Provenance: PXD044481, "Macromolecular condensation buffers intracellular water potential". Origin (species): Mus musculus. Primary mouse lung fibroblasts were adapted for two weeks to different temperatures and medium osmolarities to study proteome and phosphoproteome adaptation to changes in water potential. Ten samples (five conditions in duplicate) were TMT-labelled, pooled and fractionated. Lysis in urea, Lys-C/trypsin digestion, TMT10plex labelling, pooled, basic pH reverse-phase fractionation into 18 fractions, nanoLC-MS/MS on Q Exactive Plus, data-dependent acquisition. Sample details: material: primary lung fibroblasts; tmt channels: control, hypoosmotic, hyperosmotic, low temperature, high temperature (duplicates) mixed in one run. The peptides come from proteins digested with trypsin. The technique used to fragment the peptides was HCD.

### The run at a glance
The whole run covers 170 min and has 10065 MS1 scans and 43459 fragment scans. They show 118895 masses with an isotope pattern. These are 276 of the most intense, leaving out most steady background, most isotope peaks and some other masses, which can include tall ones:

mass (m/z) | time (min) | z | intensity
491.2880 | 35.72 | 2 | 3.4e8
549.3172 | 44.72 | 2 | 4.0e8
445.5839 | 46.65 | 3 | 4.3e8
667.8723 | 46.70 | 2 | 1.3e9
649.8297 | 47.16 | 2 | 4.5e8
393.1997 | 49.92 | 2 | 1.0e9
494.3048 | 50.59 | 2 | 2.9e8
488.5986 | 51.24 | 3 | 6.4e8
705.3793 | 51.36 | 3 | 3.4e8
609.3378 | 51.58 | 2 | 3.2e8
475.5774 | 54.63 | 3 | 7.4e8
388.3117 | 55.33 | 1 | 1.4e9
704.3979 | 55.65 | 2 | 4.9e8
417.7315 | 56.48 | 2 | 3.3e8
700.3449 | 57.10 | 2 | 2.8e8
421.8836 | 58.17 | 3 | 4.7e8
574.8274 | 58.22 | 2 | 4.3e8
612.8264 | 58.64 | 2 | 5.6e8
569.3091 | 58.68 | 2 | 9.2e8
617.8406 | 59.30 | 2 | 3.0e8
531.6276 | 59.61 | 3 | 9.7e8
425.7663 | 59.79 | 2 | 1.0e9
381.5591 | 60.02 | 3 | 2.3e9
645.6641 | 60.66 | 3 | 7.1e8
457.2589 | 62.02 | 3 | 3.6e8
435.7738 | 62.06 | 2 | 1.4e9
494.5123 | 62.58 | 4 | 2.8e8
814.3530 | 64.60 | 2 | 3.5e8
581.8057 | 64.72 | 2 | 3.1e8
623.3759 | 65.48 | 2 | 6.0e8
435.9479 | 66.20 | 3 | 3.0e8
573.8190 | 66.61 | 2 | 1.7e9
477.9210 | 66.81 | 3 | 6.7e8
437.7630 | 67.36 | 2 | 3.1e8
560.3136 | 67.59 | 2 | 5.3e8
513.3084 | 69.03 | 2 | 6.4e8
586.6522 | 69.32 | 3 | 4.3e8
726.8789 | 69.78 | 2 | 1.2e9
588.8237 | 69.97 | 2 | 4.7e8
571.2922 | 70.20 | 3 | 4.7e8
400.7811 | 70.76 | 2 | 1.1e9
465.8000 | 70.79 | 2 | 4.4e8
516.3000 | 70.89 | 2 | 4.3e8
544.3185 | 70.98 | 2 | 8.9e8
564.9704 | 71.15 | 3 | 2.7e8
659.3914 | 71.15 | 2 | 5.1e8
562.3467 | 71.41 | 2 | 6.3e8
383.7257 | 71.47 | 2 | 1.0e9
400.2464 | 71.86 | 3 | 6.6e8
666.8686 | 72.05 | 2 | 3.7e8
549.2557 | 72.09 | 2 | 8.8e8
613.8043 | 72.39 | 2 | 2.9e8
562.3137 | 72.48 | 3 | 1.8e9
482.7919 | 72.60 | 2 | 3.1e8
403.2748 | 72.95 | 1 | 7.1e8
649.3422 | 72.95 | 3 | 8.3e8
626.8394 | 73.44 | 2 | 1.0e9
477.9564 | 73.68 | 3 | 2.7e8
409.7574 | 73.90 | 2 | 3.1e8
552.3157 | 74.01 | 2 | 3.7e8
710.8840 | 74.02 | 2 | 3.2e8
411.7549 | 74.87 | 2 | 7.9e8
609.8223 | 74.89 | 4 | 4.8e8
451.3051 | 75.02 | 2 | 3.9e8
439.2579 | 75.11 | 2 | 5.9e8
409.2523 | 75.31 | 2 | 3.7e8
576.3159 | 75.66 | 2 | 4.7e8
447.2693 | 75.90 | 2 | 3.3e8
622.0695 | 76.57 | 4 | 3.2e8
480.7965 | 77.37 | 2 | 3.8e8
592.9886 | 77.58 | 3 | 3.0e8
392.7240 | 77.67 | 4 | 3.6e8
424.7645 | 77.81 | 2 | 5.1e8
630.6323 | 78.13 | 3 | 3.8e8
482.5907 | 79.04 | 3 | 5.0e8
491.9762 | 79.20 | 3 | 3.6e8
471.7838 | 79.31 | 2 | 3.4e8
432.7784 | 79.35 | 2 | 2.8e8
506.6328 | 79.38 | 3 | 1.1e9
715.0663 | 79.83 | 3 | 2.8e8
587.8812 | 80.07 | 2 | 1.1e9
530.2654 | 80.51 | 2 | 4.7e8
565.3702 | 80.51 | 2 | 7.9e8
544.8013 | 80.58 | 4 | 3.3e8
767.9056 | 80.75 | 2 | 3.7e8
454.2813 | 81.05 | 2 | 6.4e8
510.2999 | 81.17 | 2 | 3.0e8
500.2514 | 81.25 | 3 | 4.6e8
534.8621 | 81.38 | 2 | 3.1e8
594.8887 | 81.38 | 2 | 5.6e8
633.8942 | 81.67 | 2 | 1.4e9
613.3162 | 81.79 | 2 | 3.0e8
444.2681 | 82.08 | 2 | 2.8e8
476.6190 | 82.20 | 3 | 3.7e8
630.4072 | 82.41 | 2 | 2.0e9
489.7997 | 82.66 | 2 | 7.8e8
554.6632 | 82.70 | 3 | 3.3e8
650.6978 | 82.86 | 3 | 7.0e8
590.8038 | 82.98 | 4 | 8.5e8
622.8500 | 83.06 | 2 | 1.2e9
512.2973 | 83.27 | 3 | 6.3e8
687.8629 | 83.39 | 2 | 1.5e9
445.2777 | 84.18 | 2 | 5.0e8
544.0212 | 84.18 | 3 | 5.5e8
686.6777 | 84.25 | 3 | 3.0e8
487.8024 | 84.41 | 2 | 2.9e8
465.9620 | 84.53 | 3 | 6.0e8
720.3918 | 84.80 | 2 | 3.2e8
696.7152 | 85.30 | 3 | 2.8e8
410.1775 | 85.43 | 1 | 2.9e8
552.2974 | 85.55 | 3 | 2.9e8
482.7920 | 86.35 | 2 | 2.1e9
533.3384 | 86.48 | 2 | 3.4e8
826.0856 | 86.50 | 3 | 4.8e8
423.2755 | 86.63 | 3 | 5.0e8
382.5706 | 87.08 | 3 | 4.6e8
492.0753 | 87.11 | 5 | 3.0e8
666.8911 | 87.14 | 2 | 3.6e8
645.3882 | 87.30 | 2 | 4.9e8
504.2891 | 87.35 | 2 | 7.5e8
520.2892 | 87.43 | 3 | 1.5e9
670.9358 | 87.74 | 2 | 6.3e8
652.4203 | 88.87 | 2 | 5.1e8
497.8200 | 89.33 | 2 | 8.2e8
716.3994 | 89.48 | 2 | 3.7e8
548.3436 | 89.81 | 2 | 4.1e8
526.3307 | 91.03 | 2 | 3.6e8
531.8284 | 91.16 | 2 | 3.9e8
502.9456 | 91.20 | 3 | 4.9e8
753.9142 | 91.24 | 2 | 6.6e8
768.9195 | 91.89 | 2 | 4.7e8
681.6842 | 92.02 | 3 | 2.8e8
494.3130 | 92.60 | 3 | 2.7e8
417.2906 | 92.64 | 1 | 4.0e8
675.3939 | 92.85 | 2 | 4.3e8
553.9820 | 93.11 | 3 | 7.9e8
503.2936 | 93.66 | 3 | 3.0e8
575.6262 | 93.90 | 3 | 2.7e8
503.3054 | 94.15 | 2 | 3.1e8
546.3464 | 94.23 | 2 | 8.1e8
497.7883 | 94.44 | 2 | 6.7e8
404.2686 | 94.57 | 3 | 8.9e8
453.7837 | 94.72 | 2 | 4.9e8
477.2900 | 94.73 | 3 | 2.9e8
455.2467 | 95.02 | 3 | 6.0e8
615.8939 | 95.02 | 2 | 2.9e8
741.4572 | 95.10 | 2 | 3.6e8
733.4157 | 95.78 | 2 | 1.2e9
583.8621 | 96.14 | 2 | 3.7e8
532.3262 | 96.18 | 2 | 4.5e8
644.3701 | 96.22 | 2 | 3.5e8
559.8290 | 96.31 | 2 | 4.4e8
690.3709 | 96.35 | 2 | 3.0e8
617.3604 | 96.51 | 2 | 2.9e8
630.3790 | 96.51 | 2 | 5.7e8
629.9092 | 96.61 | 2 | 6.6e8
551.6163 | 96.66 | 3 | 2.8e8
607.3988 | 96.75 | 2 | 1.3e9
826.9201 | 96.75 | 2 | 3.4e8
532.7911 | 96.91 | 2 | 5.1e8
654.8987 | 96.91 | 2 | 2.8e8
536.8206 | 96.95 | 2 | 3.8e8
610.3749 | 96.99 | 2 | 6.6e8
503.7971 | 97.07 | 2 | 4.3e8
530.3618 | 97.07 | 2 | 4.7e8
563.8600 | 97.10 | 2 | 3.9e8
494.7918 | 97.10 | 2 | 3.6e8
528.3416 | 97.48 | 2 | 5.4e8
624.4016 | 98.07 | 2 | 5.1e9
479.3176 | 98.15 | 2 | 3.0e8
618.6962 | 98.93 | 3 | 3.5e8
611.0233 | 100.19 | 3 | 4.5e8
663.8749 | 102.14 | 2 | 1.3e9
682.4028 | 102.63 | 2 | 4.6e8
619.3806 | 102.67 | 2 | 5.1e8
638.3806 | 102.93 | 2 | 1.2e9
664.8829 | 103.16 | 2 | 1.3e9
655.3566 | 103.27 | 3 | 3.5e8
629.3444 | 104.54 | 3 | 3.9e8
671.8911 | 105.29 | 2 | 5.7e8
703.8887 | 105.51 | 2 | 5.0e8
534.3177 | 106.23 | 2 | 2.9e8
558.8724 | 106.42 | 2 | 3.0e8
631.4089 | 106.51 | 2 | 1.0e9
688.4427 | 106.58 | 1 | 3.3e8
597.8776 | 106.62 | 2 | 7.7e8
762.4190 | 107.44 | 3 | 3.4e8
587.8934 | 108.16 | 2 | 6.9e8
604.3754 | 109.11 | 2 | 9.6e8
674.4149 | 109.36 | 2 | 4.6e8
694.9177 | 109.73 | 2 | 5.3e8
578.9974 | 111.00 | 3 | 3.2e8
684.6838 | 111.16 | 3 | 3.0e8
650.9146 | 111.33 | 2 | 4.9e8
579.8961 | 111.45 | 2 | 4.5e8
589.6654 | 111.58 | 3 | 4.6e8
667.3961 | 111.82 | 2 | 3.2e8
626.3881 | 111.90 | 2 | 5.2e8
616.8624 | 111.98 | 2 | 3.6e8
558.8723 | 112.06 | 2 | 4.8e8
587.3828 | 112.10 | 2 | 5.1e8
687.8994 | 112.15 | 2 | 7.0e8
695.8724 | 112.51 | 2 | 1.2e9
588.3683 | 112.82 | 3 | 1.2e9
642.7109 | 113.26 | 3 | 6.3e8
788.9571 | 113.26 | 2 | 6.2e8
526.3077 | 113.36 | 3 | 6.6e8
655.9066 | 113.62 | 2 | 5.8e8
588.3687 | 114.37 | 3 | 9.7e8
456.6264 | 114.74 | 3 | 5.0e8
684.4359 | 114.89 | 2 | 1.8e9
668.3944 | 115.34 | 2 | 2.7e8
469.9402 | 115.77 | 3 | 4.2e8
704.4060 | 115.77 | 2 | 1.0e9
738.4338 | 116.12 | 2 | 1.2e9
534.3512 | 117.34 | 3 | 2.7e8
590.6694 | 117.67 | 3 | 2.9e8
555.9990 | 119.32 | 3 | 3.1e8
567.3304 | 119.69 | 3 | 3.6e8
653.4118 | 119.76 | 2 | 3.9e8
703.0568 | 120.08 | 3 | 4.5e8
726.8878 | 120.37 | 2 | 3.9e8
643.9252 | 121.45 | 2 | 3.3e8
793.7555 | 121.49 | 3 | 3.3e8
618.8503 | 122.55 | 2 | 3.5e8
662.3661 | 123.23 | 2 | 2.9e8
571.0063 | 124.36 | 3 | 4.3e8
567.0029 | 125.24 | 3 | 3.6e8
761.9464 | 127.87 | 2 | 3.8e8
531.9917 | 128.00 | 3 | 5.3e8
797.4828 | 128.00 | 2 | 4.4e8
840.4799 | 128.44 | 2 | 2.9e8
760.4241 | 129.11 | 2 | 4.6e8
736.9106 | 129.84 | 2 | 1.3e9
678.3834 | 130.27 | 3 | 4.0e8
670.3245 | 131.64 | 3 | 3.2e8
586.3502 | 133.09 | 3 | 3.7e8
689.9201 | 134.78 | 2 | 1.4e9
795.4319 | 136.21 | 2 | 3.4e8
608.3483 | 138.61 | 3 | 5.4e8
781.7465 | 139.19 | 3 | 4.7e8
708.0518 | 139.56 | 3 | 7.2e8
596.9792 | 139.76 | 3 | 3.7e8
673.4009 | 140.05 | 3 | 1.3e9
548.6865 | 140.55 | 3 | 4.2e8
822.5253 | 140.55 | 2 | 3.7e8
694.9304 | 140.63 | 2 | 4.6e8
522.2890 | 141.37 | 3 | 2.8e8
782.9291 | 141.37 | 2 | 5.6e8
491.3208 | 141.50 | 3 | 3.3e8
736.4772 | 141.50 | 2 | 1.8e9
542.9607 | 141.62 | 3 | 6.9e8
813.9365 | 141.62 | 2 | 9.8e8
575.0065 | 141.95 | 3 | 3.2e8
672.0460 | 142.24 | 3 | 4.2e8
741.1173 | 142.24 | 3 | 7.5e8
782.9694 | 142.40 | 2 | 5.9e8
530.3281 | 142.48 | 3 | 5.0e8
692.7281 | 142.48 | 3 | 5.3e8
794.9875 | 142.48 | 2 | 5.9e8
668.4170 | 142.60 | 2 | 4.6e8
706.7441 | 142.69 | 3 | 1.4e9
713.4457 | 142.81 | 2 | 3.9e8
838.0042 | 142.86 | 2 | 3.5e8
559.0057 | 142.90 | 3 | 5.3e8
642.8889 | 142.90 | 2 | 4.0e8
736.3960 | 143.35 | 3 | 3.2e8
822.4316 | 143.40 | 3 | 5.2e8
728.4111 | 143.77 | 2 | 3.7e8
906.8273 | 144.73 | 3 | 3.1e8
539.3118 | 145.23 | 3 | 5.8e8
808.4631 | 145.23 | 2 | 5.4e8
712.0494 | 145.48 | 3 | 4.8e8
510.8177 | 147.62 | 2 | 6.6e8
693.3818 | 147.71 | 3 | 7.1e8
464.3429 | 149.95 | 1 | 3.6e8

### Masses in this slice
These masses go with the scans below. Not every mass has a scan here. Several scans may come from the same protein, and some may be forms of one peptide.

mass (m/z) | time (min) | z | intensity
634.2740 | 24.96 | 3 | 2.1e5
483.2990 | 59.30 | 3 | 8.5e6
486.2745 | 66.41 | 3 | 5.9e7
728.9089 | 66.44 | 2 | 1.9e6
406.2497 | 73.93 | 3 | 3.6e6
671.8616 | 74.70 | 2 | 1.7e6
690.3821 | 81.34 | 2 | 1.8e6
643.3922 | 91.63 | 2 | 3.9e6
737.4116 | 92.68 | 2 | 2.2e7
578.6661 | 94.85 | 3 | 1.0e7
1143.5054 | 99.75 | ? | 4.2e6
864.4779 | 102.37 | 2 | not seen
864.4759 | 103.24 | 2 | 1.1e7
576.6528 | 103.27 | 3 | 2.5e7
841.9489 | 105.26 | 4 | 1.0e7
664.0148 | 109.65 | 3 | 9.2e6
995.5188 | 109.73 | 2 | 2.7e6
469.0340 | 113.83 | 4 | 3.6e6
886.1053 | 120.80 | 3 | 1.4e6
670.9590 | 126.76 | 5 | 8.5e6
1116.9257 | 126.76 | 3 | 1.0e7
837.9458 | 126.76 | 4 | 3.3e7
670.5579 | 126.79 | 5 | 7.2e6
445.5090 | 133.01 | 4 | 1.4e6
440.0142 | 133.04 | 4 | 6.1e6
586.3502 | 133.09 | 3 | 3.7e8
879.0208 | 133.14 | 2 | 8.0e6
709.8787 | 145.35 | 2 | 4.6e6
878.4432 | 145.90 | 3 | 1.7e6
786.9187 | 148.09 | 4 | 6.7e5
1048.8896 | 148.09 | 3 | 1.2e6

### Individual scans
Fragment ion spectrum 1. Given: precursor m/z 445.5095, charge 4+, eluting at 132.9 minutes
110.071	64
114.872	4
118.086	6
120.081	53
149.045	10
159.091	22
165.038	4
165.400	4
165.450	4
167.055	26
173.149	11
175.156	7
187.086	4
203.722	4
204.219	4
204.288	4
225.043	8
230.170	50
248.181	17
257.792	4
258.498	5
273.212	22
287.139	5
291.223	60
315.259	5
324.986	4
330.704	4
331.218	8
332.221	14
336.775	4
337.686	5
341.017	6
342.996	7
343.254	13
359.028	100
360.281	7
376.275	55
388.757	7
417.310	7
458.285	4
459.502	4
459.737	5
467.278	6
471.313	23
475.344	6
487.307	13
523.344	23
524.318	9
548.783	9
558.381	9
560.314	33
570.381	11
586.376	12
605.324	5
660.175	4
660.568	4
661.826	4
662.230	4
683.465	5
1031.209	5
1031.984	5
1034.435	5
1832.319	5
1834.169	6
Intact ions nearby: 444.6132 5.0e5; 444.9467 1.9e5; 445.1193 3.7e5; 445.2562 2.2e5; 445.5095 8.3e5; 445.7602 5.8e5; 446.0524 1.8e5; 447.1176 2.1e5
Interpreted peaks:
110.071,Imm-H
120.081,Imm-F
230.170,whole tag
315.259,a1+
330.704,y3++
343.254,b1+
376.275,y1+
471.313,b2+
523.344,y2+
548.783,y7++
570.381,b3+
605.324,y8++
683.465,b4+
Best match: [+229.1629]-IQVLVEADHFK[+229.1629] and a sodium ion in place of a proton (+21.982 Da), position not fixed by the fragments 0.90
From: Galectin-3 (Lgals3, P16110)

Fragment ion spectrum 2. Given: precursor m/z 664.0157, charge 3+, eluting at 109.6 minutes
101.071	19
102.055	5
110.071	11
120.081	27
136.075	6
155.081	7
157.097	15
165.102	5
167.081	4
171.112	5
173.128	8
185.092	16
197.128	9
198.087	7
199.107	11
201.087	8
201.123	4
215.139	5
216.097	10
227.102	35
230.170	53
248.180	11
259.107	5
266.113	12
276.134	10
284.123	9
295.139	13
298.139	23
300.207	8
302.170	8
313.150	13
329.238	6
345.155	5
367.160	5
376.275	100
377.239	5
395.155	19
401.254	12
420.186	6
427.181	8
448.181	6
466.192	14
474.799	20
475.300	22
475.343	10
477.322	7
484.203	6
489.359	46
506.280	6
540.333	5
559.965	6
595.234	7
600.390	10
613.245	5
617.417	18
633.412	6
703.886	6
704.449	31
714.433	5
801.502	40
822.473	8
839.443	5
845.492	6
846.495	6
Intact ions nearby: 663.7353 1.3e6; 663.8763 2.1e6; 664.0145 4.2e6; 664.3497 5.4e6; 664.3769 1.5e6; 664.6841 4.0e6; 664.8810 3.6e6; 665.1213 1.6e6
Interpreted peaks:
101.071,Imm-Q
102.055,a1+
120.081,Imm-F
155.081,int GP
157.097,int PS-CO
167.081,int PS-H2O
171.112,int TP-CO
173.128,int SL-CO
185.092,int PS
197.128,int LT-H2O
198.087,int QS-H2O
199.107,int TP
201.087,int EA
201.123,int SL
215.139,int LT
216.097,int QS
227.102,int PE
230.170,whole tag
266.113,b3-H2O+
276.134,int FQ
284.123,b3+
295.139,int PSQ-H2O
298.139,int PEA
302.170,int SLT
313.150,int PSQ
376.275,y1+
395.155,b4-H2O+
401.254,y5++
427.181,int PEAE
466.192,b5-H2O+
484.203,b5+
489.359,y2+
595.234,b6-H2O+
600.390,y3-NH3+
613.245,b6+
617.417,y3+
704.449,y4+
801.502,y5+
Best match: EGPEAEFQSLTPSQIK[+229.1629] 0.99
From: Uncharacterized protein C1orf198 homolog (Q8C3W1)

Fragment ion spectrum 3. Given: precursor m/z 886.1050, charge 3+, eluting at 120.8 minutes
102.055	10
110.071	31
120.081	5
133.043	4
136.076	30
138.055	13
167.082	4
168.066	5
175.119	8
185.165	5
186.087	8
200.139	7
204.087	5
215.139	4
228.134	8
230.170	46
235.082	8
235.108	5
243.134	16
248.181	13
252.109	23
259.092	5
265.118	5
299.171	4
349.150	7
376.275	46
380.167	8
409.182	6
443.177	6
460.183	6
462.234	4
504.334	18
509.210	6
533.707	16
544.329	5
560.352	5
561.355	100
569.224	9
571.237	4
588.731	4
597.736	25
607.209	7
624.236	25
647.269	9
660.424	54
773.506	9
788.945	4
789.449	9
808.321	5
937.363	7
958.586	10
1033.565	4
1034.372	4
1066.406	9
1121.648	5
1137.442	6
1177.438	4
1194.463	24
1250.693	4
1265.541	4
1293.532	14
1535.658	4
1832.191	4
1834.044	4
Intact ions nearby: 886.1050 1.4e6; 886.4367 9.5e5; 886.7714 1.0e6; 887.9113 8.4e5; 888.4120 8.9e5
Interpreted peaks:
102.055,Imm-E
110.071,Imm-H
136.076,Imm-Y
186.087,int AN
200.139,int NL-CO
215.139,int LE-CO
228.134,int NL
230.170,whole tag
235.082,b2-NH3+
235.108,int YA
243.134,int LE
252.109,b2+
259.092,int EE
299.171,int ANL
349.150,int YAN
376.275,y1+
380.167,b3+
443.177,int PSEE
460.183,b8-H2O++
462.234,int YANL
504.334,y2+
509.210,b4+
533.707,b9++
544.329,y3-NH3+
561.355,y3+
569.224,b10++
571.237,int PSEEAG
588.731,b11-H2O++
597.736,b11++
607.209,b5-NH3+
624.236,b5+
647.269,b12++
660.424,y4+
773.506,y5+
808.321,b7+
937.363,b8+
958.586,y7+
1066.406,b9+
1121.648,y8+
1137.442,b10+
1177.438,b11-NH3+
1194.463,b11+
1250.693,y9+
1265.541,a12+
1293.532,b12+
1535.658,b14+
Best match: NHQEDPSEEAGVLEYANLVGQK[+229.1629] 0.99
From: Arginyl-tRNA--protein transferase 1 (Ate1, Q9Z2A5)

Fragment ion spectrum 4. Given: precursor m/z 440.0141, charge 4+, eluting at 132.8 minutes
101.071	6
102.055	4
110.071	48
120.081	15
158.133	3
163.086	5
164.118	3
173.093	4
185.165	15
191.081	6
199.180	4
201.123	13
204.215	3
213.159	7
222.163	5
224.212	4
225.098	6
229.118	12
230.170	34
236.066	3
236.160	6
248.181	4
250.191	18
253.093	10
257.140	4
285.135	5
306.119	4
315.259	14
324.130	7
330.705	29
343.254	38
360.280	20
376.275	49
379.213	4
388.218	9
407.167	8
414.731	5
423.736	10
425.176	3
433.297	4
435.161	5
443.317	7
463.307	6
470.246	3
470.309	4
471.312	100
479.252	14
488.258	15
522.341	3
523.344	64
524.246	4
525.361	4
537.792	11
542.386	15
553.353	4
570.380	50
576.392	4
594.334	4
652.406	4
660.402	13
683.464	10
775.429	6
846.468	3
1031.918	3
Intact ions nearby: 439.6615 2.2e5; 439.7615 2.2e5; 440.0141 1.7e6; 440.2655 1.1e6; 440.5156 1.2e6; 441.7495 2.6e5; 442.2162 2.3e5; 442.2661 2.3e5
Relative to scan 1, this peptide measures about 21.98 Da lighter. The peaks in common include scan 1's b1+, b2+, b3+, b4+, y1+, y2+ and y3++. Moved by the same mass, divided by the ion's charge: that scan's y7++ to 537.792, y8++ to 594.334.
Interpreted peaks:
101.071,Imm-Q
102.055,Imm-E
110.071,Imm-H
120.081,Imm-F
185.165,int VL-CO
201.123,int VE-CO
213.159,int VL
225.098,int DH-CO
229.118,int VE
230.170,whole tag
253.093,int DH
257.140,int HF-CO
285.135,int HF
315.259,a1+
324.130,int ADH
330.705,y3++
343.254,b1+
376.275,y1+
379.213,y4-H2O++
388.218,y4++
414.731,y5-H2O++
423.736,y5++
443.317,a2+
471.312,b2+
479.252,y6-H2O++
488.258,y6++
523.344,y2+
537.792,y7++
542.386,a3+
553.353,b3-NH3+
570.380,b3+
594.334,y8++
660.402,y3+
683.464,b4+
775.429,y4+
846.468,y5+
Best match: [+229.1629]-IQVLVEADHFK[+229.1629] 0.99
From: Galectin-3 (Lgals3, P16110)

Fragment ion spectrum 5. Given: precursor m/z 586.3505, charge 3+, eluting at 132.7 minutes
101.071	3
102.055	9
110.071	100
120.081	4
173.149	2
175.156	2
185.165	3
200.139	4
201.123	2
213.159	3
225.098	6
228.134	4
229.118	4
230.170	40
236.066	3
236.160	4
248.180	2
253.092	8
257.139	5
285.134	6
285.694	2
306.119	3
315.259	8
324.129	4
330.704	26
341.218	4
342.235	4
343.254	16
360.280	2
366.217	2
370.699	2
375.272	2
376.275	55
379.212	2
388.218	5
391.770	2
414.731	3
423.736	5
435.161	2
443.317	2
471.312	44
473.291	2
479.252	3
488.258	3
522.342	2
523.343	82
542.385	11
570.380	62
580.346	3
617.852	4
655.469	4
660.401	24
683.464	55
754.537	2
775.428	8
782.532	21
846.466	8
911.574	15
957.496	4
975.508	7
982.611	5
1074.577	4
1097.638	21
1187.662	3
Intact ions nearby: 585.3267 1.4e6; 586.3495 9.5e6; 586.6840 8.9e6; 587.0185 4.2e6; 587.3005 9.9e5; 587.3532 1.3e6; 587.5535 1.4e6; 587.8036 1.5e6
Same neutral mass as scan 4, at another charge and at about the same time. Recurring here: scan 4's y2+, y3+, y3++, y4+, y4++, y5+, y5++ and y6++.
Interpreted peaks:
101.071,Imm-Q
102.055,Imm-E
110.071,Imm-H
120.081,Imm-F
185.165,int VL-CO
200.139,int QV-CO
201.123,int VE-CO
213.159,int VL
225.098,int DH-CO
228.134,int QV
229.118,int VE
230.170,whole tag
253.092,int DH
257.139,int HF-CO
285.134,int HF
315.259,a1+
324.129,int ADH
330.704,y3++
341.218,int QVL
343.254,b1+
376.275,y1+
379.212,y4-H2O++
388.218,y4++
414.731,y5-H2O++
423.736,y5++
443.317,a2+
471.312,b2+
479.252,y6-H2O++
488.258,y6++
523.343,y2+
542.385,a3+
570.380,b3+
580.346,precursor-H2O+++
617.852,b9++
655.469,a4+
660.401,y3+
683.464,b4+
754.537,a5+
775.428,y4+
782.532,b5+
846.466,y5+
911.574,b6+
957.496,y6-H2O+
975.508,y6+
982.611,b7+
1074.577,y7+
1097.638,b8+
1187.662,y8+
Best match: [+229.1629]-IQVLVEADHFK[+229.1629] 0.99
From: Galectin-3 (Lgals3, P16110)

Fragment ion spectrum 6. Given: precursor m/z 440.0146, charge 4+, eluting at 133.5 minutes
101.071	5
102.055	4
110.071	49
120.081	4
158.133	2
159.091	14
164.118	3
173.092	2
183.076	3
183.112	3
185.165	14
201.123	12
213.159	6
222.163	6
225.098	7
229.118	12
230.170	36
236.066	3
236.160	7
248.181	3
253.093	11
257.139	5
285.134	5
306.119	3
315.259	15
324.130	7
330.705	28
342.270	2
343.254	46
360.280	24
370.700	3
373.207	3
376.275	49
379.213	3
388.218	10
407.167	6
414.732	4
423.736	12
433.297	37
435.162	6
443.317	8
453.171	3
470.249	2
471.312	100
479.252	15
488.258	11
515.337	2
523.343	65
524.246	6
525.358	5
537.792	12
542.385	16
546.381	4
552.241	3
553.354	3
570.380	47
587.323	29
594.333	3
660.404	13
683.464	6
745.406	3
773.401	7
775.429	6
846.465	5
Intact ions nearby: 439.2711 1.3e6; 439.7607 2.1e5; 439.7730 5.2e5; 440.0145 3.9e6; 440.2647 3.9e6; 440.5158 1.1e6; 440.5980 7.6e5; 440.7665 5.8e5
Same neutral mass as scan 5, at another charge. Shared peaks include that scan's y2+, y3+, y3++, y4+, y4++, y5+, y5++ and y6++.
Interpreted peaks:
101.071,Imm-Q
102.055,Imm-E
110.071,Imm-H
120.081,Imm-F
185.165,int VL-CO
201.123,int VE-CO
213.159,int VL
225.098,int DH-CO
229.118,int VE
230.170,whole tag
253.093,int DH
257.139,int HF-CO
285.134,int HF
315.259,a1+
324.130,int ADH
330.705,y3++
343.254,b1+
376.275,y1+
379.213,y4-H2O++
388.218,y4++
414.732,y5-H2O++
423.736,y5++
443.317,a2+
453.171,int EADH
471.312,b2+
479.252,y6-H2O++
488.258,y6++
523.343,y2+
537.792,y7++
542.385,a3+
553.354,b3-NH3+
570.380,b3+
594.333,y8++
660.404,y3+
683.464,b4+
775.429,y4+
846.465,y5+
Best match: [+229.1629]-IQVLVEADHFK[+229.1629] 0.99
From: Galectin-3 (Lgals3, P16110)

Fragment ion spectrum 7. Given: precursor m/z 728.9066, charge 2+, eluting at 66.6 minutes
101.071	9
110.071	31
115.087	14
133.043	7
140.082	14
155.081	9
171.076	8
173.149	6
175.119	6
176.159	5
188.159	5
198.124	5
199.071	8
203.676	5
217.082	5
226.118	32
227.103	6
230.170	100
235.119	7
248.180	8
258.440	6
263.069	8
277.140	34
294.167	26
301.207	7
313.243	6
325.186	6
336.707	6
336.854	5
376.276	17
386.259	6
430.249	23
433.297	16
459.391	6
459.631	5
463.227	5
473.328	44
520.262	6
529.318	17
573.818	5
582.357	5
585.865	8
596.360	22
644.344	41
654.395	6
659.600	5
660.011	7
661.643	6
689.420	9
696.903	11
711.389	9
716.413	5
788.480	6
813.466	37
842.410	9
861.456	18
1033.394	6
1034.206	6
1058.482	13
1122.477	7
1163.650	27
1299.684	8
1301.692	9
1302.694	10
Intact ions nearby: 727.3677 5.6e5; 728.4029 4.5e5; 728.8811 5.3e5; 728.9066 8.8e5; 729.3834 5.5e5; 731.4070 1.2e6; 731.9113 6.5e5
Interpreted peaks:
110.071,Imm-H
230.170,whole tag
277.140,b2-NH3+
294.167,b2+
376.276,y1+
433.297,y2+
520.262,b4+
573.818,y8-NH3++
596.360,y3+
711.389,y4+
861.456,b7+
1163.650,y8+
Best match: HRPELIDYGK[+229.1629] 0.99
From: Alpha-actinin-1 (Actn1, Q7TPR4)

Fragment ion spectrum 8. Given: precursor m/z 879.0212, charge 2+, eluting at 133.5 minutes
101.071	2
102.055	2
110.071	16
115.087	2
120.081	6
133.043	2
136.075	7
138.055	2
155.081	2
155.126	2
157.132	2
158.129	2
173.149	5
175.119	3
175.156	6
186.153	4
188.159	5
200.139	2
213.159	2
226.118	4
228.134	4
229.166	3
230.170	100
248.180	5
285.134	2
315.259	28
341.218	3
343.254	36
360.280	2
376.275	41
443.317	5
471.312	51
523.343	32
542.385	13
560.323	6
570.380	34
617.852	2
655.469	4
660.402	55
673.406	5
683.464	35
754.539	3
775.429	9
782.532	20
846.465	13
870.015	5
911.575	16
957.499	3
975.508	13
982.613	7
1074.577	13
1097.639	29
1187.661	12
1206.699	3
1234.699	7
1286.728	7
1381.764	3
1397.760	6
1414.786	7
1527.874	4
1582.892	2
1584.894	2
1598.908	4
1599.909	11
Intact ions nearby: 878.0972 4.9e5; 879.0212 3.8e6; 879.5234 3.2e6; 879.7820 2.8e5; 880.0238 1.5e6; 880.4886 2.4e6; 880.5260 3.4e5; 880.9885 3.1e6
Same neutral mass as scan 4, in a different charge state. The peaks in common include scan 4's b2+, b3+, b4+, y1+, y2+, y3+, y4+ and y5+.
Interpreted peaks:
101.071,Imm-Q
102.055,Imm-E
110.071,Imm-H
120.081,Imm-F
200.139,int QV-CO
213.159,int VL
228.134,int QV
230.170,whole tag
285.134,int HF
315.259,a1+
341.218,int QVL
343.254,b1+
376.275,y1+
443.317,a2+
471.312,b2+
523.343,y2+
542.385,a3+
570.380,b3+
617.852,b9++
655.469,a4+
660.402,y3+
683.464,b4+
754.539,a5+
775.429,y4+
782.532,b5+
846.465,y5+
870.015,precursor-H2O++
911.575,b6+
957.499,y6-H2O+
975.508,y6+
982.613,b7+
1074.577,y7+
1097.639,b8+
1187.661,y8+
1206.699,a9+
1234.699,b9+
1286.728,y9+
1381.764,b10+
1397.760,y10-NH3+
1414.786,y10+
Best match: [+229.1629]-IQVLVEADHFK[+229.1629] 0.99
From: Galectin-3 (Lgals3, P16110)

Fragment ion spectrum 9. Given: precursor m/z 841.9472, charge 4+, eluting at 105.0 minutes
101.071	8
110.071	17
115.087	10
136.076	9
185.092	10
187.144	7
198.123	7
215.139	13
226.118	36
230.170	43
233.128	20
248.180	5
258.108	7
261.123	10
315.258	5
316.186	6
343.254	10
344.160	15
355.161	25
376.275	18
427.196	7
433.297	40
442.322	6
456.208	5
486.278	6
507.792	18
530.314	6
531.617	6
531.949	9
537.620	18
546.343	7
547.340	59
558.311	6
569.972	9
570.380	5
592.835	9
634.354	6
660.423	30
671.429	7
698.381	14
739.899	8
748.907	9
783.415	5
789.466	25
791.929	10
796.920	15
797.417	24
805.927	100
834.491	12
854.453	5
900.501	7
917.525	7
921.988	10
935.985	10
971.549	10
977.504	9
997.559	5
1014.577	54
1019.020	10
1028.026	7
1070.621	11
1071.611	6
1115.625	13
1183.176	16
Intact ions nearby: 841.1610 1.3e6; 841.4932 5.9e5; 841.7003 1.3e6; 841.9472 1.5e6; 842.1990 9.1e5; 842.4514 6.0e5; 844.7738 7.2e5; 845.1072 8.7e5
Interpreted peaks:
101.071,Imm-Q
110.071,Imm-H
136.076,Imm-Y
187.144,int TI-CO
198.123,int PQ-CO
215.139,int TI
226.118,int PQ
230.170,whole tag
233.128,int PY-CO
258.108,int QE
261.123,int PY
315.258,a1+
316.186,int TTI
343.254,b1+
355.161,int PQE
376.275,y1+
433.297,y2+
442.322,b2+
456.208,int TPQE
486.278,b6++
507.792,y7++
530.314,y3-NH3+
547.340,y3+
558.311,y8++
570.380,b3+
592.835,b8++
660.423,y4+
671.429,b4+
789.466,y5+
834.491,b5+
900.501,y6-NH3+
917.525,y6+
971.549,b6+
997.559,y7-NH3+
1014.577,y7+
1070.621,b7+
1115.625,y8+
Best match: [+229.1629]-IVQTYHVNM[+15.9949]AGTNPYTTITPQEINGK[+229.1629] 0.99
From: Alpha-actinin-1 (Actn1, Q7TPR4)

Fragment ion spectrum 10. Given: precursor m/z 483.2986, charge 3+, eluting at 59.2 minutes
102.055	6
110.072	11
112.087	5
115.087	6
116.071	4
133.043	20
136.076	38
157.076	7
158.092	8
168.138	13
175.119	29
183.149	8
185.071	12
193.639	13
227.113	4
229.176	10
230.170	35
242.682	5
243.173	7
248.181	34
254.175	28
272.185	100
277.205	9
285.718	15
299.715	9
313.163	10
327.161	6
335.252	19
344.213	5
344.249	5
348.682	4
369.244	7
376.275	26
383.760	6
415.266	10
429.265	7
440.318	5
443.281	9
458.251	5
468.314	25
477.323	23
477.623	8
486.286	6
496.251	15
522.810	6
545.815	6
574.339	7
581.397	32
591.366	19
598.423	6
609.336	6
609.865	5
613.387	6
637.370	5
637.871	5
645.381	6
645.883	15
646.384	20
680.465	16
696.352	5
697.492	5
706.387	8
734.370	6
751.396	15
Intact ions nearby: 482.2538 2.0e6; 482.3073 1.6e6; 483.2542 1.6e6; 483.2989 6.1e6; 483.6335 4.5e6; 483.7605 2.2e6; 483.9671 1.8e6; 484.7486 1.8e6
Interpreted peaks:
112.087,Imm-R-NH3
133.043,Imm-C(cam)
193.639,b1++
230.170,whole tag
243.173,b2++
299.715,b3++
376.275,y1+
429.265,b5++
468.314,b2-NH3+
477.323,y2+
477.623,precursor-NH3+++
486.286,b6++
522.810,y7-H2O++
574.339,y3-NH3+
581.397,b3-NH3+
591.366,y3+
598.423,b3+
680.465,b4-NH3+
697.492,b4+
734.370,y4-NH3+
751.396,y4+
Best match: [+229.1629]-RVIVC[+57.0215]NTK[+229.1629] 0.99
From: Galectin-3 (Lgals3, P16110)

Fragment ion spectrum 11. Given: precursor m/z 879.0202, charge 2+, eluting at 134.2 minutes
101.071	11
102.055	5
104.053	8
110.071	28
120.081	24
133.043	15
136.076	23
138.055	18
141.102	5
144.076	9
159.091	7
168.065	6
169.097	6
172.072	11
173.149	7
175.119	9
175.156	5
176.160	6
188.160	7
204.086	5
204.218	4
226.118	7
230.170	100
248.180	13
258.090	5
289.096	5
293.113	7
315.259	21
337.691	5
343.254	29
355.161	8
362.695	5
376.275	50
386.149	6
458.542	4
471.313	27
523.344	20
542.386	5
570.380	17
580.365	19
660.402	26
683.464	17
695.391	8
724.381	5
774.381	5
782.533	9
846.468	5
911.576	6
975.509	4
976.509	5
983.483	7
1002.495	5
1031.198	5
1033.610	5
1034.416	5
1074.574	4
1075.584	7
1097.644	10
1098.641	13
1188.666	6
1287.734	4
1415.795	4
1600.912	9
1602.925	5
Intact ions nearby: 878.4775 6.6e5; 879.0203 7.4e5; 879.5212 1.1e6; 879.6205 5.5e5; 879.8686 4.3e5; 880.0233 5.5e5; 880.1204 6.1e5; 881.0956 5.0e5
Same neutral mass as scan 4, at another charge. Recurring here: that scan's b1+, b2+, b3+, b4+, y1+, y2+, y3+ and y5+.
Interpreted peaks:
101.071,Imm-Q
102.055,Imm-E
110.071,Imm-H
120.081,Imm-F
230.170,whole tag
315.259,a1+
343.254,b1+
376.275,y1+
471.313,b2+
523.344,y2+
542.386,a3+
570.380,b3+
660.402,y3+
683.464,b4+
782.533,b5+
846.468,y5+
911.576,b6+
975.509,y6+
976.509,y6+ isotope
1074.574,y7+
1097.644,b8+
1098.641,b8+ isotope
Best match: [+229.1629]-IQVLVEADHFK[+229.1629] 0.99
From: Galectin-3 (Lgals3, P16110)

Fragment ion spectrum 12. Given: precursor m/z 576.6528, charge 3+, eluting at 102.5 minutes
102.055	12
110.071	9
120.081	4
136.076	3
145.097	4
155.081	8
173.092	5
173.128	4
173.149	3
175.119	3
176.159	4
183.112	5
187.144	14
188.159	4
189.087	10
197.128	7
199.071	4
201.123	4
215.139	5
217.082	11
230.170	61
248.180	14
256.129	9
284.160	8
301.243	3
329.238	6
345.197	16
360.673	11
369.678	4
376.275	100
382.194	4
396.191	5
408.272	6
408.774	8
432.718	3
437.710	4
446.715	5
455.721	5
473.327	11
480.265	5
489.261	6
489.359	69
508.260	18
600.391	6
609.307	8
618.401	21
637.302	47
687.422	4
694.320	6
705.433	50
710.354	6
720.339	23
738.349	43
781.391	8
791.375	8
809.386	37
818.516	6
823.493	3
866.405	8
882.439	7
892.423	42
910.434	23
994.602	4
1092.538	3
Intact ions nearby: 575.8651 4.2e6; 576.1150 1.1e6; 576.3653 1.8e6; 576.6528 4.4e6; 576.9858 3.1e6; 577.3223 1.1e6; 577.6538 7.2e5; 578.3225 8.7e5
Interpreted peaks:
102.055,Imm-E
136.076,Imm-Y
145.097,int TA-CO
155.081,int TA-H2O
173.092,int TA
173.128,int LS-CO
183.112,int LS-H2O
187.144,int TL-CO
189.087,int SE-CO
197.128,int TL-H2O
199.071,int SE-H2O
201.123,int LS
215.139,int TL
217.082,int SE
230.170,whole tag
345.197,b1+
376.275,y1+
480.265,a2+
489.359,y2+
508.260,b2+
600.391,y3-H2O+
609.307,a3+
618.401,y3+
637.302,b3+
687.422,y4-H2O+
705.433,y4+
710.354,a4+
720.339,b4-H2O+
738.349,b4+
781.391,a5+
791.375,b5-H2O+
809.386,b5+
818.516,y5+
882.439,a6+
892.423,b6-H2O+
910.434,b6+
1092.538,b8-H2O+
Best match: [+229.1629]-DYETATLSEIK[+229.1629] 0.99
From: Alpha-actinin-1 (Actn1, Q7TPR4)

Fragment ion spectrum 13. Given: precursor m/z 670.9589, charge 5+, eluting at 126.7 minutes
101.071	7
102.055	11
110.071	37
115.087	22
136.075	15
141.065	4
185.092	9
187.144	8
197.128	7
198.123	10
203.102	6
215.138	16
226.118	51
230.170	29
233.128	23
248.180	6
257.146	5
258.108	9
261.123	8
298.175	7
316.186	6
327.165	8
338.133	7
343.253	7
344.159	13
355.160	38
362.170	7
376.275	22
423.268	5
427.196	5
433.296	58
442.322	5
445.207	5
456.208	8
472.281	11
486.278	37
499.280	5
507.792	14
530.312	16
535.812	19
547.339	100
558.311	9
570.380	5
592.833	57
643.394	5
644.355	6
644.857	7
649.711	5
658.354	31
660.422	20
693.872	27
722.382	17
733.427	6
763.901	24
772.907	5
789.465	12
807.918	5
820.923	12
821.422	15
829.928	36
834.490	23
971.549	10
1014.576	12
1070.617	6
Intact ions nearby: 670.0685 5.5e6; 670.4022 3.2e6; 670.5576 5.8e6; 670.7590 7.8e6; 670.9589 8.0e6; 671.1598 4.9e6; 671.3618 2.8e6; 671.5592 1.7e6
Interpreted peaks:
101.071,Imm-Q
102.055,Imm-E
110.071,Imm-H
136.075,Imm-Y
185.092,int TT-H2O
187.144,int TI-CO
197.128,int TI-H2O
198.123,int PQ-CO
203.102,int TT
215.138,int TI
226.118,int PQ
230.170,whole tag
233.128,int PY-CO
258.108,int QE
261.123,int PY
298.175,int TTI-H2O
316.186,int TTI
327.165,int TPQ
343.253,b1+
344.159,int PYT-H2O
355.160,int PQE
362.170,int PYT
376.275,y1+
433.296,y2+
442.322,b2+
456.208,int TPQE
486.278,b6++
499.280,y7-NH3++
507.792,y7++
530.312,y3-NH3+
535.812,b7++
547.339,y3+
558.311,y8++
570.380,b3+
592.833,b8++
643.394,y4-NH3+
658.354,b9++
660.422,y4+
693.872,b10++
722.382,b11++
763.901,b12-H2O++
772.907,b12++
789.465,y5+
820.923,b13-H2O++
821.422,b13-NH3++
829.928,b13++
834.490,b5+
971.549,b6+
1014.576,y7+
1070.617,b7+
Best match: [+229.1629]-IVQTYHVNMAGTNPYTTITPQEINGK[+229.1629] via the M+2 peak 0.99
From: Alpha-actinin-1 (Actn1, Q7TPR4)

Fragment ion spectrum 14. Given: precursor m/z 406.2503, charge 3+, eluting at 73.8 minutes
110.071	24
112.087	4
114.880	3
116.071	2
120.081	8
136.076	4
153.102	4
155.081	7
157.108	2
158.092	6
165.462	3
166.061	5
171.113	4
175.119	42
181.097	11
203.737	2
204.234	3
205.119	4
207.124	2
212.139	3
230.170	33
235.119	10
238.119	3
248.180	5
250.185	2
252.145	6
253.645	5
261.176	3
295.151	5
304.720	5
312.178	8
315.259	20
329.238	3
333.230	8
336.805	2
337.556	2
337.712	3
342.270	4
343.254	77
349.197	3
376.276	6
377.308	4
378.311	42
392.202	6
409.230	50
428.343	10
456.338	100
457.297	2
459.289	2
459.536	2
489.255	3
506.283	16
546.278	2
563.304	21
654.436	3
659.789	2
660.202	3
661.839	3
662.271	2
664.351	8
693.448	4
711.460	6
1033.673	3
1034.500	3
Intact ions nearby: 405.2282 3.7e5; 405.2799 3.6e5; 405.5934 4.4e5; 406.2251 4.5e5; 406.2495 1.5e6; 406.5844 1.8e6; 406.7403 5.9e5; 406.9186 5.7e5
Interpreted peaks:
110.071,Imm-H
112.087,Imm-R-NH3
155.081,int GP
157.108,y1-H2O+
158.092,y1-NH3+
175.119,y1+
205.119,y3++
207.124,int PH-CO
230.170,whole tag
235.119,int PH
253.645,y4++
295.151,y2-NH3+
312.178,y2+
315.259,a1+
343.254,b1+
392.202,y3-NH3+
409.230,y3+
428.343,a2+
456.338,b2+
489.255,y4-NH3+
506.283,y4+
546.278,y5-NH3+
563.304,y5+
654.436,b4+
664.351,y6+
693.448,b5-H2O+
711.460,b5+
Best match: [+229.1629]-LLPTGPPHR 0.99
From: Palmitoyltransferase ZDHHC5 (Zdhhc5, Q8VDZ4)

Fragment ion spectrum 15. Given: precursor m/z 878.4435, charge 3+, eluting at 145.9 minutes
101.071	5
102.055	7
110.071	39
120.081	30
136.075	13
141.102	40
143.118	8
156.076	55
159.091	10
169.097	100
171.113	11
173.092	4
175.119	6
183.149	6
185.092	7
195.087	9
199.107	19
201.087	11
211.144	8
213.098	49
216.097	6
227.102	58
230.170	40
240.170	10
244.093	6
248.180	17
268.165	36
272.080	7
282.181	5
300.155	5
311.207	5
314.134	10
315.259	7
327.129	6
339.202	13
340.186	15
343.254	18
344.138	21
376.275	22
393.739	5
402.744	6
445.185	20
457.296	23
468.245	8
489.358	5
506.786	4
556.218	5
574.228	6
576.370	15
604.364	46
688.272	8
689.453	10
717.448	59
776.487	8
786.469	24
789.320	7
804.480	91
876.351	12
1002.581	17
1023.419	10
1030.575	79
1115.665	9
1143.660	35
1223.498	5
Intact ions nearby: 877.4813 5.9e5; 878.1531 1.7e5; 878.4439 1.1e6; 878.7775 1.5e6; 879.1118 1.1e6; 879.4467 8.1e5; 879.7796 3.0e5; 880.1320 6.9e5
Interpreted peaks:
102.055,Imm-E
110.071,Imm-H
120.081,Imm-F
141.102,int PA-CO
143.118,int AV-CO
156.076,y1+
169.097,int PA
171.113,int AV
173.092,int AE-CO
183.149,int LP-CO
185.092,int SP
195.087,y2-H2O+
199.107,int PE-CO
201.087,int AE
211.144,int LP
213.098,y2+
216.097,int TN
227.102,int PE
230.170,whole tag
244.093,int NE
268.165,int PAV
282.181,int LPA
300.155,int VAE
314.134,int SPE
315.259,a1+
339.202,int PAVA
340.186,int PEL
343.254,b1+
344.138,y3+
445.185,y4+
457.296,b2+
468.245,int PAVAE
556.218,y5-H2O+
574.228,y5+
576.370,a3+
604.364,b3+
688.272,y6+
689.453,a4+
717.448,b4+
776.487,a5+
786.469,b5-H2O+
789.320,y7+
804.480,b5+
876.351,y8+
1002.581,a7+
1023.419,y9+
1030.575,b7+
1115.665,a8+
1143.660,b8+
1223.498,y11+
Best match: [+229.1629]-LNFLSPELPAVAEFSTNETMGH 0.99
From: Trifunctional enzyme subunit beta, mitochondrial (Hadhb, Q99JY0)

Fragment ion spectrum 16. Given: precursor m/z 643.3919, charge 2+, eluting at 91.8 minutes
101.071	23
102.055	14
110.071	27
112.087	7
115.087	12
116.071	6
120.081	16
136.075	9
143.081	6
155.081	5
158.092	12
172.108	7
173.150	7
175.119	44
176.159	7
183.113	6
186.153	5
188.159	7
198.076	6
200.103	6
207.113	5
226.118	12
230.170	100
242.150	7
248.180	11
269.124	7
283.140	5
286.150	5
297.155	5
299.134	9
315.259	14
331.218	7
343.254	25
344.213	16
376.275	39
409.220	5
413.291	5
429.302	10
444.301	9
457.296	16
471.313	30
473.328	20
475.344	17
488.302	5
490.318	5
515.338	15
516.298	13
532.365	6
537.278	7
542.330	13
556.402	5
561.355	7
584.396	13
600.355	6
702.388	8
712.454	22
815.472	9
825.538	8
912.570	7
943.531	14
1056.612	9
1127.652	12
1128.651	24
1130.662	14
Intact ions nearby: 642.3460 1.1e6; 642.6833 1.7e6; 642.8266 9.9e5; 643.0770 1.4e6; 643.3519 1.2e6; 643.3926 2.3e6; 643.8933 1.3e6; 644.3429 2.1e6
Interpreted peaks:
101.071,Imm-Q
112.087,Imm-R-NH3
158.092,y1-NH3+
175.119,y1+
230.170,whole tag
286.150,y2-NH3+
315.259,a1+
343.254,b1+
471.313,b2+
556.402,a3+
584.396,b3+
702.388,y6+
712.454,b4+
815.472,y7+
825.538,b5+
912.570,b6+
943.531,y8+
Best match: [+229.1629]-LQIQLSAQR 0.99
From: LRAT domain containing 1 (Lratd2, D3YXJ5)

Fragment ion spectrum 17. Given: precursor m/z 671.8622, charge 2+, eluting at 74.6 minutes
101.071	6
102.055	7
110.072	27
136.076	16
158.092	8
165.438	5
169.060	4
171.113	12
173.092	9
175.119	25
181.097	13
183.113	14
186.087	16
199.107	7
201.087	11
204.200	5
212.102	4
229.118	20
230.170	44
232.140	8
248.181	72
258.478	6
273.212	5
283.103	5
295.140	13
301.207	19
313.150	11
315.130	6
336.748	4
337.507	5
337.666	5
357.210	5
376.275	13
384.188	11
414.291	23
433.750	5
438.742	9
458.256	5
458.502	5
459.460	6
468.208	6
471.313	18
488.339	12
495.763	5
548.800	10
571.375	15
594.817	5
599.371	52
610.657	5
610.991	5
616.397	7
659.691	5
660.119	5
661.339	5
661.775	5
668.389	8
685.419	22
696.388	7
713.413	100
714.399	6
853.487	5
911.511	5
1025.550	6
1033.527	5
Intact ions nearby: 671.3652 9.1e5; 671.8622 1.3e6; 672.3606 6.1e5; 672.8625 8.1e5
Interpreted peaks:
101.071,Imm-Q
102.055,Imm-E
229.118,y2-H2O+
230.170,whole tag
273.212,a1+
295.140,int NPT-H2O
301.207,b1+
313.150,int NPT
315.130,int NAE
384.188,int PTNA
414.291,b2+
471.313,b3+
571.375,a4+
599.371,b4+
685.419,a5+
696.388,b5-NH3+
713.413,b5+
911.511,b7+
1025.550,b8+
Best match: [+229.1629]-ALGQNPTNAEV 0.99
From: Myosin light polypeptide 6 (Myl6, Q60605) (or a close relative)

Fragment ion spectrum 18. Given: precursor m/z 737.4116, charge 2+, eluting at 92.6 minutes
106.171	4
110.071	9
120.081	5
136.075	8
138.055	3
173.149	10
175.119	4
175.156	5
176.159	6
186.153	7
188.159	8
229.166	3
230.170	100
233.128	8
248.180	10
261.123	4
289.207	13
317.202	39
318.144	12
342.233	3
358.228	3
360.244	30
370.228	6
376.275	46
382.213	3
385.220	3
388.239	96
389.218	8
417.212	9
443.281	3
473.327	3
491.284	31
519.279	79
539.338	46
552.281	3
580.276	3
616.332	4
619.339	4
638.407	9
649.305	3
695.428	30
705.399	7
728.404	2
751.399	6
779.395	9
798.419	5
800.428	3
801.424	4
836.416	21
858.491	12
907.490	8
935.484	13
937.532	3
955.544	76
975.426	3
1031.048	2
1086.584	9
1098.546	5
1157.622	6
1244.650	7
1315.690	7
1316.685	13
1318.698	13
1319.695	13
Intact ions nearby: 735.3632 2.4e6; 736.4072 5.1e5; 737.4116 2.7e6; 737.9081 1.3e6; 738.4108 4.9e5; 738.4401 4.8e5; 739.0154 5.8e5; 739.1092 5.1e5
Interpreted peaks:
136.075,Imm-Y
230.170,whole tag
233.128,int PY-CO
261.123,int PY
289.207,a1+
317.202,b1+
318.144,int PYG
360.244,a2+
370.228,b2-H2O+
376.275,y1+
388.239,b2+
417.212,int PYGV
491.284,a3+
519.279,b3+
539.338,y2+
580.276,int PYGVY
616.332,b4+
638.407,y3+
695.428,y4+
728.404,precursor-H2O++
751.399,a5+
779.395,b5+
836.416,b6+
858.491,y5+
907.490,a7+
935.484,b7+
955.544,y6+
1086.584,y7+
1098.546,b8+
1157.622,y8+
Best match: [+229.1629]-SAMPYGVYK[+229.1629] 0.99
From: Arginyl-tRNA--protein transferase 1 (Ate1, Q9Z2A5)

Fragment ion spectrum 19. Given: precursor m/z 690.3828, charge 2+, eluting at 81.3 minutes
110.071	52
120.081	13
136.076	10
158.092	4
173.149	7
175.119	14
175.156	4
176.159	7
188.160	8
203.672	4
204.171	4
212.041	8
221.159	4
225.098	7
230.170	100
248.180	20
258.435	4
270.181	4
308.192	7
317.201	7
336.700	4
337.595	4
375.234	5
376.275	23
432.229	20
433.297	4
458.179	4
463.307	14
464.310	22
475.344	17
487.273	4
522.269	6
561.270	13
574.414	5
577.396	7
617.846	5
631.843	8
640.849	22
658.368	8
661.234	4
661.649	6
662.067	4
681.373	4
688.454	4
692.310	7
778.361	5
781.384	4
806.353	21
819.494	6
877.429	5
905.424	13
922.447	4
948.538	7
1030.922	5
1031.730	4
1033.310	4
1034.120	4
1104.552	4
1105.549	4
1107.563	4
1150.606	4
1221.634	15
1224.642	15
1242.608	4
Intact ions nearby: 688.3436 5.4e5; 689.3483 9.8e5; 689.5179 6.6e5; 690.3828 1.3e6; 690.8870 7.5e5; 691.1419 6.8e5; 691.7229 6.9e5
Interpreted peaks:
230.170,whole tag
317.201,b1+
432.229,b2+
475.344,y2+
561.270,b3+
574.414,y3+
631.843,b7++
681.373,precursor-H2O++
688.454,y4+
692.310,b4+
778.361,a5+
806.353,b5+
819.494,y5+
877.429,a6+
905.424,b6+
948.538,y6+
Best match: [+229.1629]-SDEMNVK[+229.1629]V 0.99
From: Myosin light polypeptide 6 (Myl6, Q60605)

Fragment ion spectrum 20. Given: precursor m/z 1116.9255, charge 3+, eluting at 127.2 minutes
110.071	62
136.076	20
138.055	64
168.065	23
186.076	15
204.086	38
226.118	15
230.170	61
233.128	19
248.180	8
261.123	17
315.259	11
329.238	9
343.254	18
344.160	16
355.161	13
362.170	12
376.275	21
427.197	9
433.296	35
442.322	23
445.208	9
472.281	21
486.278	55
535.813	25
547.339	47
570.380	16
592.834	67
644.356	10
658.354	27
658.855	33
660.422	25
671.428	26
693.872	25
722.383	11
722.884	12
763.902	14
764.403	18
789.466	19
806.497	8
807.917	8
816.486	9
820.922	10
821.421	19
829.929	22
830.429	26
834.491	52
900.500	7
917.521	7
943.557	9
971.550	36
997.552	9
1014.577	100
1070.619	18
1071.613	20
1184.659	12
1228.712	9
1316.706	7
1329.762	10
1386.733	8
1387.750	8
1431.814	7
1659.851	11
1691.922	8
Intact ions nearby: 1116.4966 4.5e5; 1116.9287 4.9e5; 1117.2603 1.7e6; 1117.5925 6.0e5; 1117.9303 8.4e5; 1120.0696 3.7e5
Against scan 9, the neutral mass is about 16.01 Da lighter. Shared peaks include that scan's b8++, y1+, y2+, y3+, y4+, y5+, y6+ and y7+.
Interpreted peaks:
110.071,Imm-H
136.076,Imm-Y
226.118,int PQ
230.170,whole tag
233.128,int PY-CO
261.123,int PY
315.259,a1+
343.254,b1+
344.160,int PYT-H2O
355.161,int PQE
362.170,int PYT
376.275,y1+
433.296,y2+
442.322,b2+
486.278,b6++
535.813,b7++
547.339,y3+
570.380,b3+
592.834,b8++
658.354,b9++
658.855,b9++ isotope
660.422,y4+
671.428,b4+
693.872,b10++
722.383,b11++
722.884,b11++ isotope
763.902,b12-H2O++
764.403,b12-H2O++ isotope
789.466,y5+
806.497,a5+
816.486,b5-H2O+
820.922,b13-H2O++
821.421,b13-NH3++
829.929,b13++
830.429,b13++ isotope
834.491,b5+
900.500,y6-NH3+
917.521,y6+
943.557,a6+
971.550,b6+
997.552,y7-NH3+
1014.577,y7+
1070.619,b7+
1184.659,b8+
1228.712,y9+
1329.762,y10+
1386.733,b10+
Best match: [+229.1629]-IVQTYHVNMAGTNPYTTITPQEINGK[+229.1629] 0.99
From: Alpha-actinin-1 (Actn1, Q7TPR4)

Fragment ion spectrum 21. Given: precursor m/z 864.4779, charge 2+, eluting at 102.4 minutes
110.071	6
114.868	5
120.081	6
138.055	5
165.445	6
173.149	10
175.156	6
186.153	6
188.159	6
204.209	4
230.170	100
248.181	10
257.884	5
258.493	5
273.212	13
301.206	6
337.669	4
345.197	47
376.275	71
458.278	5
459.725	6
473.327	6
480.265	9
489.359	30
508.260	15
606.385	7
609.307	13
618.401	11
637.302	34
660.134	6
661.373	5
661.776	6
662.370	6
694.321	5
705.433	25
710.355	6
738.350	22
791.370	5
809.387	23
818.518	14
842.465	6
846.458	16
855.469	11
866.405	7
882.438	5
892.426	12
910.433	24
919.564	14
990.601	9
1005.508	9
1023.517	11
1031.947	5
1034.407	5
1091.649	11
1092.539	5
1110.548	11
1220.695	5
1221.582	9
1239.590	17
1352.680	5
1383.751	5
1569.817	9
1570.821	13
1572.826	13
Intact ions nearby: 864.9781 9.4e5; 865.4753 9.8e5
Same neutral mass as scan 12, at another charge and at about the same time. The peaks in common include that scan's b4+, b5+, b6+, y1+, y2+, y3+, y4+ and y5+.
Interpreted peaks:
230.170,whole tag
345.197,b1+
376.275,y1+
480.265,a2+
489.359,y2+
508.260,b2+
609.307,a3+
618.401,y3+
637.302,b3+
705.433,y4+
710.355,a4+
738.350,b4+
791.370,b5-H2O+
809.387,b5+
818.518,y5+
855.469,precursor-H2O++
882.438,a6+
892.426,b6-H2O+
910.433,b6+
919.564,y6+
990.601,y7+
1005.508,b7-H2O+
1023.517,b7+
1091.649,y8+
1092.539,b8-H2O+
1110.548,b8+
1220.695,y9+
1221.582,b9-H2O+
1239.590,b9+
1352.680,b10+
1383.751,y10+
Best match: [+229.1629]-DYETATLSEIK[+229.1629] 0.99
From: Alpha-actinin-1 (Actn1, Q7TPR4)

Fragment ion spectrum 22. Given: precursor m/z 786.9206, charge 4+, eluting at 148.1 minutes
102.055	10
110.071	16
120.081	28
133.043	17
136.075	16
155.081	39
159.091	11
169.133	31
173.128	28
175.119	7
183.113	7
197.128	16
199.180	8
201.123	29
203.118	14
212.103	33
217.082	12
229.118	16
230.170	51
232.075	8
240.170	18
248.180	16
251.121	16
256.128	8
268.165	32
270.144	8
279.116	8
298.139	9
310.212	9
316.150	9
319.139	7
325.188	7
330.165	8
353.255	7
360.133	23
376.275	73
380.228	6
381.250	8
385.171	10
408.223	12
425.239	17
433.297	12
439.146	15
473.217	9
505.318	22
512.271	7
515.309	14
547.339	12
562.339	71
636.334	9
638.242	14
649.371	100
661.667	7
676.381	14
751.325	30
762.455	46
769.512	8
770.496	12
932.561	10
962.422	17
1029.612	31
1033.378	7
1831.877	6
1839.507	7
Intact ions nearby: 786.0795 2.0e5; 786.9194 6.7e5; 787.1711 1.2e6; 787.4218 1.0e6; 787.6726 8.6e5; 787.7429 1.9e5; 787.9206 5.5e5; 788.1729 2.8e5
Interpreted peaks:
102.055,Imm-E
120.081,Imm-F
133.043,Imm-C(cam)
155.081,int PG
169.133,int PV-CO
173.128,int SI-CO
183.113,int SI-H2O
197.128,int PV
201.123,int SI
212.103,int PN
217.082,int DT
229.118,int LD
230.170,whole tag
232.075,int C[+57.0215]A
251.121,a2+
256.128,int TPG
268.165,int PGI
279.116,b2+
298.139,int LDS-H2O
310.212,int PVL
316.150,int LDS
325.188,y4++
330.165,int IDT
360.133,int C[+57.0215]AQ
376.275,y1+
381.250,int PGIL
408.223,int PNPV
425.239,int PVLD
439.146,b3+
473.217,int C[+57.0215]AQL
505.318,y2+
512.271,int PVLDS
515.309,y8++
562.339,y3+
636.334,int PNPVLD
638.242,b5+
649.371,y4+
751.325,b6+
762.455,y5+
932.561,y7+
962.422,b8+
1029.612,y8+
Best match: FMC[+57.0215]AQLPNPVLDSISIIDTPGILSGEK[+229.1629] 0.90
From: EH domain-containing protein 1 (Ehd1, Q9WVK4)

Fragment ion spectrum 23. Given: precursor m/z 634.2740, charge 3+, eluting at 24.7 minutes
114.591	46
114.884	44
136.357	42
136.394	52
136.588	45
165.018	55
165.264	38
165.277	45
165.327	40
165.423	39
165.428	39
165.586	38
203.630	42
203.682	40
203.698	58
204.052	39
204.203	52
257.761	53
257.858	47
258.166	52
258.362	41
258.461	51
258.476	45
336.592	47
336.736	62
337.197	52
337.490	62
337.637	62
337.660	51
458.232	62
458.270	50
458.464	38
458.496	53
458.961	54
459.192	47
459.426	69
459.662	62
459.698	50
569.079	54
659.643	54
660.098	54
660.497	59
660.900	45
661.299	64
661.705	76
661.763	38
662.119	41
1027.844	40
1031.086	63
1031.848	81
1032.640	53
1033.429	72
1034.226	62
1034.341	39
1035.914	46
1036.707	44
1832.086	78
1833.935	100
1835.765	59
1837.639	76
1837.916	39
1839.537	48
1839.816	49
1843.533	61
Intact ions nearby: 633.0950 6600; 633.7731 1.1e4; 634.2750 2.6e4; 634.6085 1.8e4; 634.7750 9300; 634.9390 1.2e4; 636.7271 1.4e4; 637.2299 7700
Interpreted peaks: none made
Best match: no reliable match

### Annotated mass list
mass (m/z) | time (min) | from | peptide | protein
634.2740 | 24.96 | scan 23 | unknown | -
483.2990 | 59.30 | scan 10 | [+229.1629]-RVIVC[+57.0215]NTK[+229.1629] | Lgals3
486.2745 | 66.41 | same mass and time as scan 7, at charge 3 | HRPELIDYGK[+229.1629] | Actn1
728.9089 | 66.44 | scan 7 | HRPELIDYGK[+229.1629] | Actn1
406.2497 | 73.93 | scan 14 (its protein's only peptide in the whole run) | [+229.1629]-LLPTGPPHR | Zdhhc5 (rests on one peptide)
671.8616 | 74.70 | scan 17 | [+229.1629]-ALGQNPTNAEV | Myl6 (or a close relative)
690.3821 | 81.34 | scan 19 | [+229.1629]-SDEMNVK[+229.1629]V | Myl6
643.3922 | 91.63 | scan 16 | [+229.1629]-LQIQLSAQR | Lratd2
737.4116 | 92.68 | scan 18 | [+229.1629]-SAMPYGVYK[+229.1629] | Ate1
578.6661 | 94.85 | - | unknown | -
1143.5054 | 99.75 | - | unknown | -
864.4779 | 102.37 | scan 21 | [+229.1629]-DYETATLSEIK[+229.1629] | Actn1
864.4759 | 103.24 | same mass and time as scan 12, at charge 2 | [+229.1629]-DYETATLSEIK[+229.1629] | Actn1
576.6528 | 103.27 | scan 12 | [+229.1629]-DYETATLSEIK[+229.1629] | Actn1
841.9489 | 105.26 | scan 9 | [+229.1629]-IVQTYHVNM[+15.9949]AGTNPYTTITPQEINGK[+229.1629] | Actn1
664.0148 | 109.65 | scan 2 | EGPEAEFQSLTPSQIK[+229.1629] | Uncharacterized protein C1orf198 homolog (Q8C3W1)
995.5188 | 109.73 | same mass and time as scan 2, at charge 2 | EGPEAEFQSLTPSQIK[+229.1629] | Uncharacterized protein C1orf198 homolog (Q8C3W1)
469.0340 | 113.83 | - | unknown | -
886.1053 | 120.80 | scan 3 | NHQEDPSEEAGVLEYANLVGQK[+229.1629] | Ate1
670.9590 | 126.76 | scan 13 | [+229.1629]-IVQTYHVNMAGTNPYTTITPQEINGK[+229.1629] via the M+2 peak | Actn1
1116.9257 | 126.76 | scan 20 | [+229.1629]-IVQTYHVNMAGTNPYTTITPQEINGK[+229.1629] | Actn1
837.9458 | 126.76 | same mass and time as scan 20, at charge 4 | [+229.1629]-IVQTYHVNMAGTNPYTTITPQEINGK[+229.1629] | Actn1
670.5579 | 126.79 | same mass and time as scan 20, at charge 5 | [+229.1629]-IVQTYHVNMAGTNPYTTITPQEINGK[+229.1629] | Actn1
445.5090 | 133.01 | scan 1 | [+229.1629]-IQVLVEADHFK[+229.1629] plus a sodium ion in place of a proton (+21.982 Da), site not determined | Lgals3
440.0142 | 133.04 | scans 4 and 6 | [+229.1629]-IQVLVEADHFK[+229.1629] | Lgals3
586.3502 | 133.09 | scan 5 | [+229.1629]-IQVLVEADHFK[+229.1629] | Lgals3
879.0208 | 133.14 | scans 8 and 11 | [+229.1629]-IQVLVEADHFK[+229.1629] | Lgals3
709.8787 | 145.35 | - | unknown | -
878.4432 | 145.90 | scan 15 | [+229.1629]-LNFLSPELPAVAEFSTNETMGH | Hadhb
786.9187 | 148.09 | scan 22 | FMC[+57.0215]AQLPNPVLDSISIIDTPGILSGEK[+229.1629] | Ehd1
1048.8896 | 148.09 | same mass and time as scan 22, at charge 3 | FMC[+57.0215]AQLPNPVLDSISIIDTPGILSGEK[+229.1629] | Ehd1

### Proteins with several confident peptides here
- Scans 1, 4, 5, 6, 8, 10 and 11: 2 peptides of Galectin-3 (Lgals3, P16110). These scans cover residues 183-190 and 214-224 of its 264 residues.
- Scans 3 and 18: 2 peptides of Arginyl-tRNA--protein transferase 1 (Ate1, Q9Z2A5). These scans cover residues 476-506 of its 516 residues.
- Scans 7, 9, 12, 13, 20 and 21: 3 peptides of Alpha-actinin-1 (Actn1, Q7TPR4). These scans cover residues 186-195, 421-431 and 578-603 of its 892 residues.
- Scans 17 and 19: 2 peptides of Myosin light polypeptide 6 (Myl6, Q60605). These scans cover residues 38-48 and 57-64 of its 151 residues. 1 of the peptides could also come from a close relative.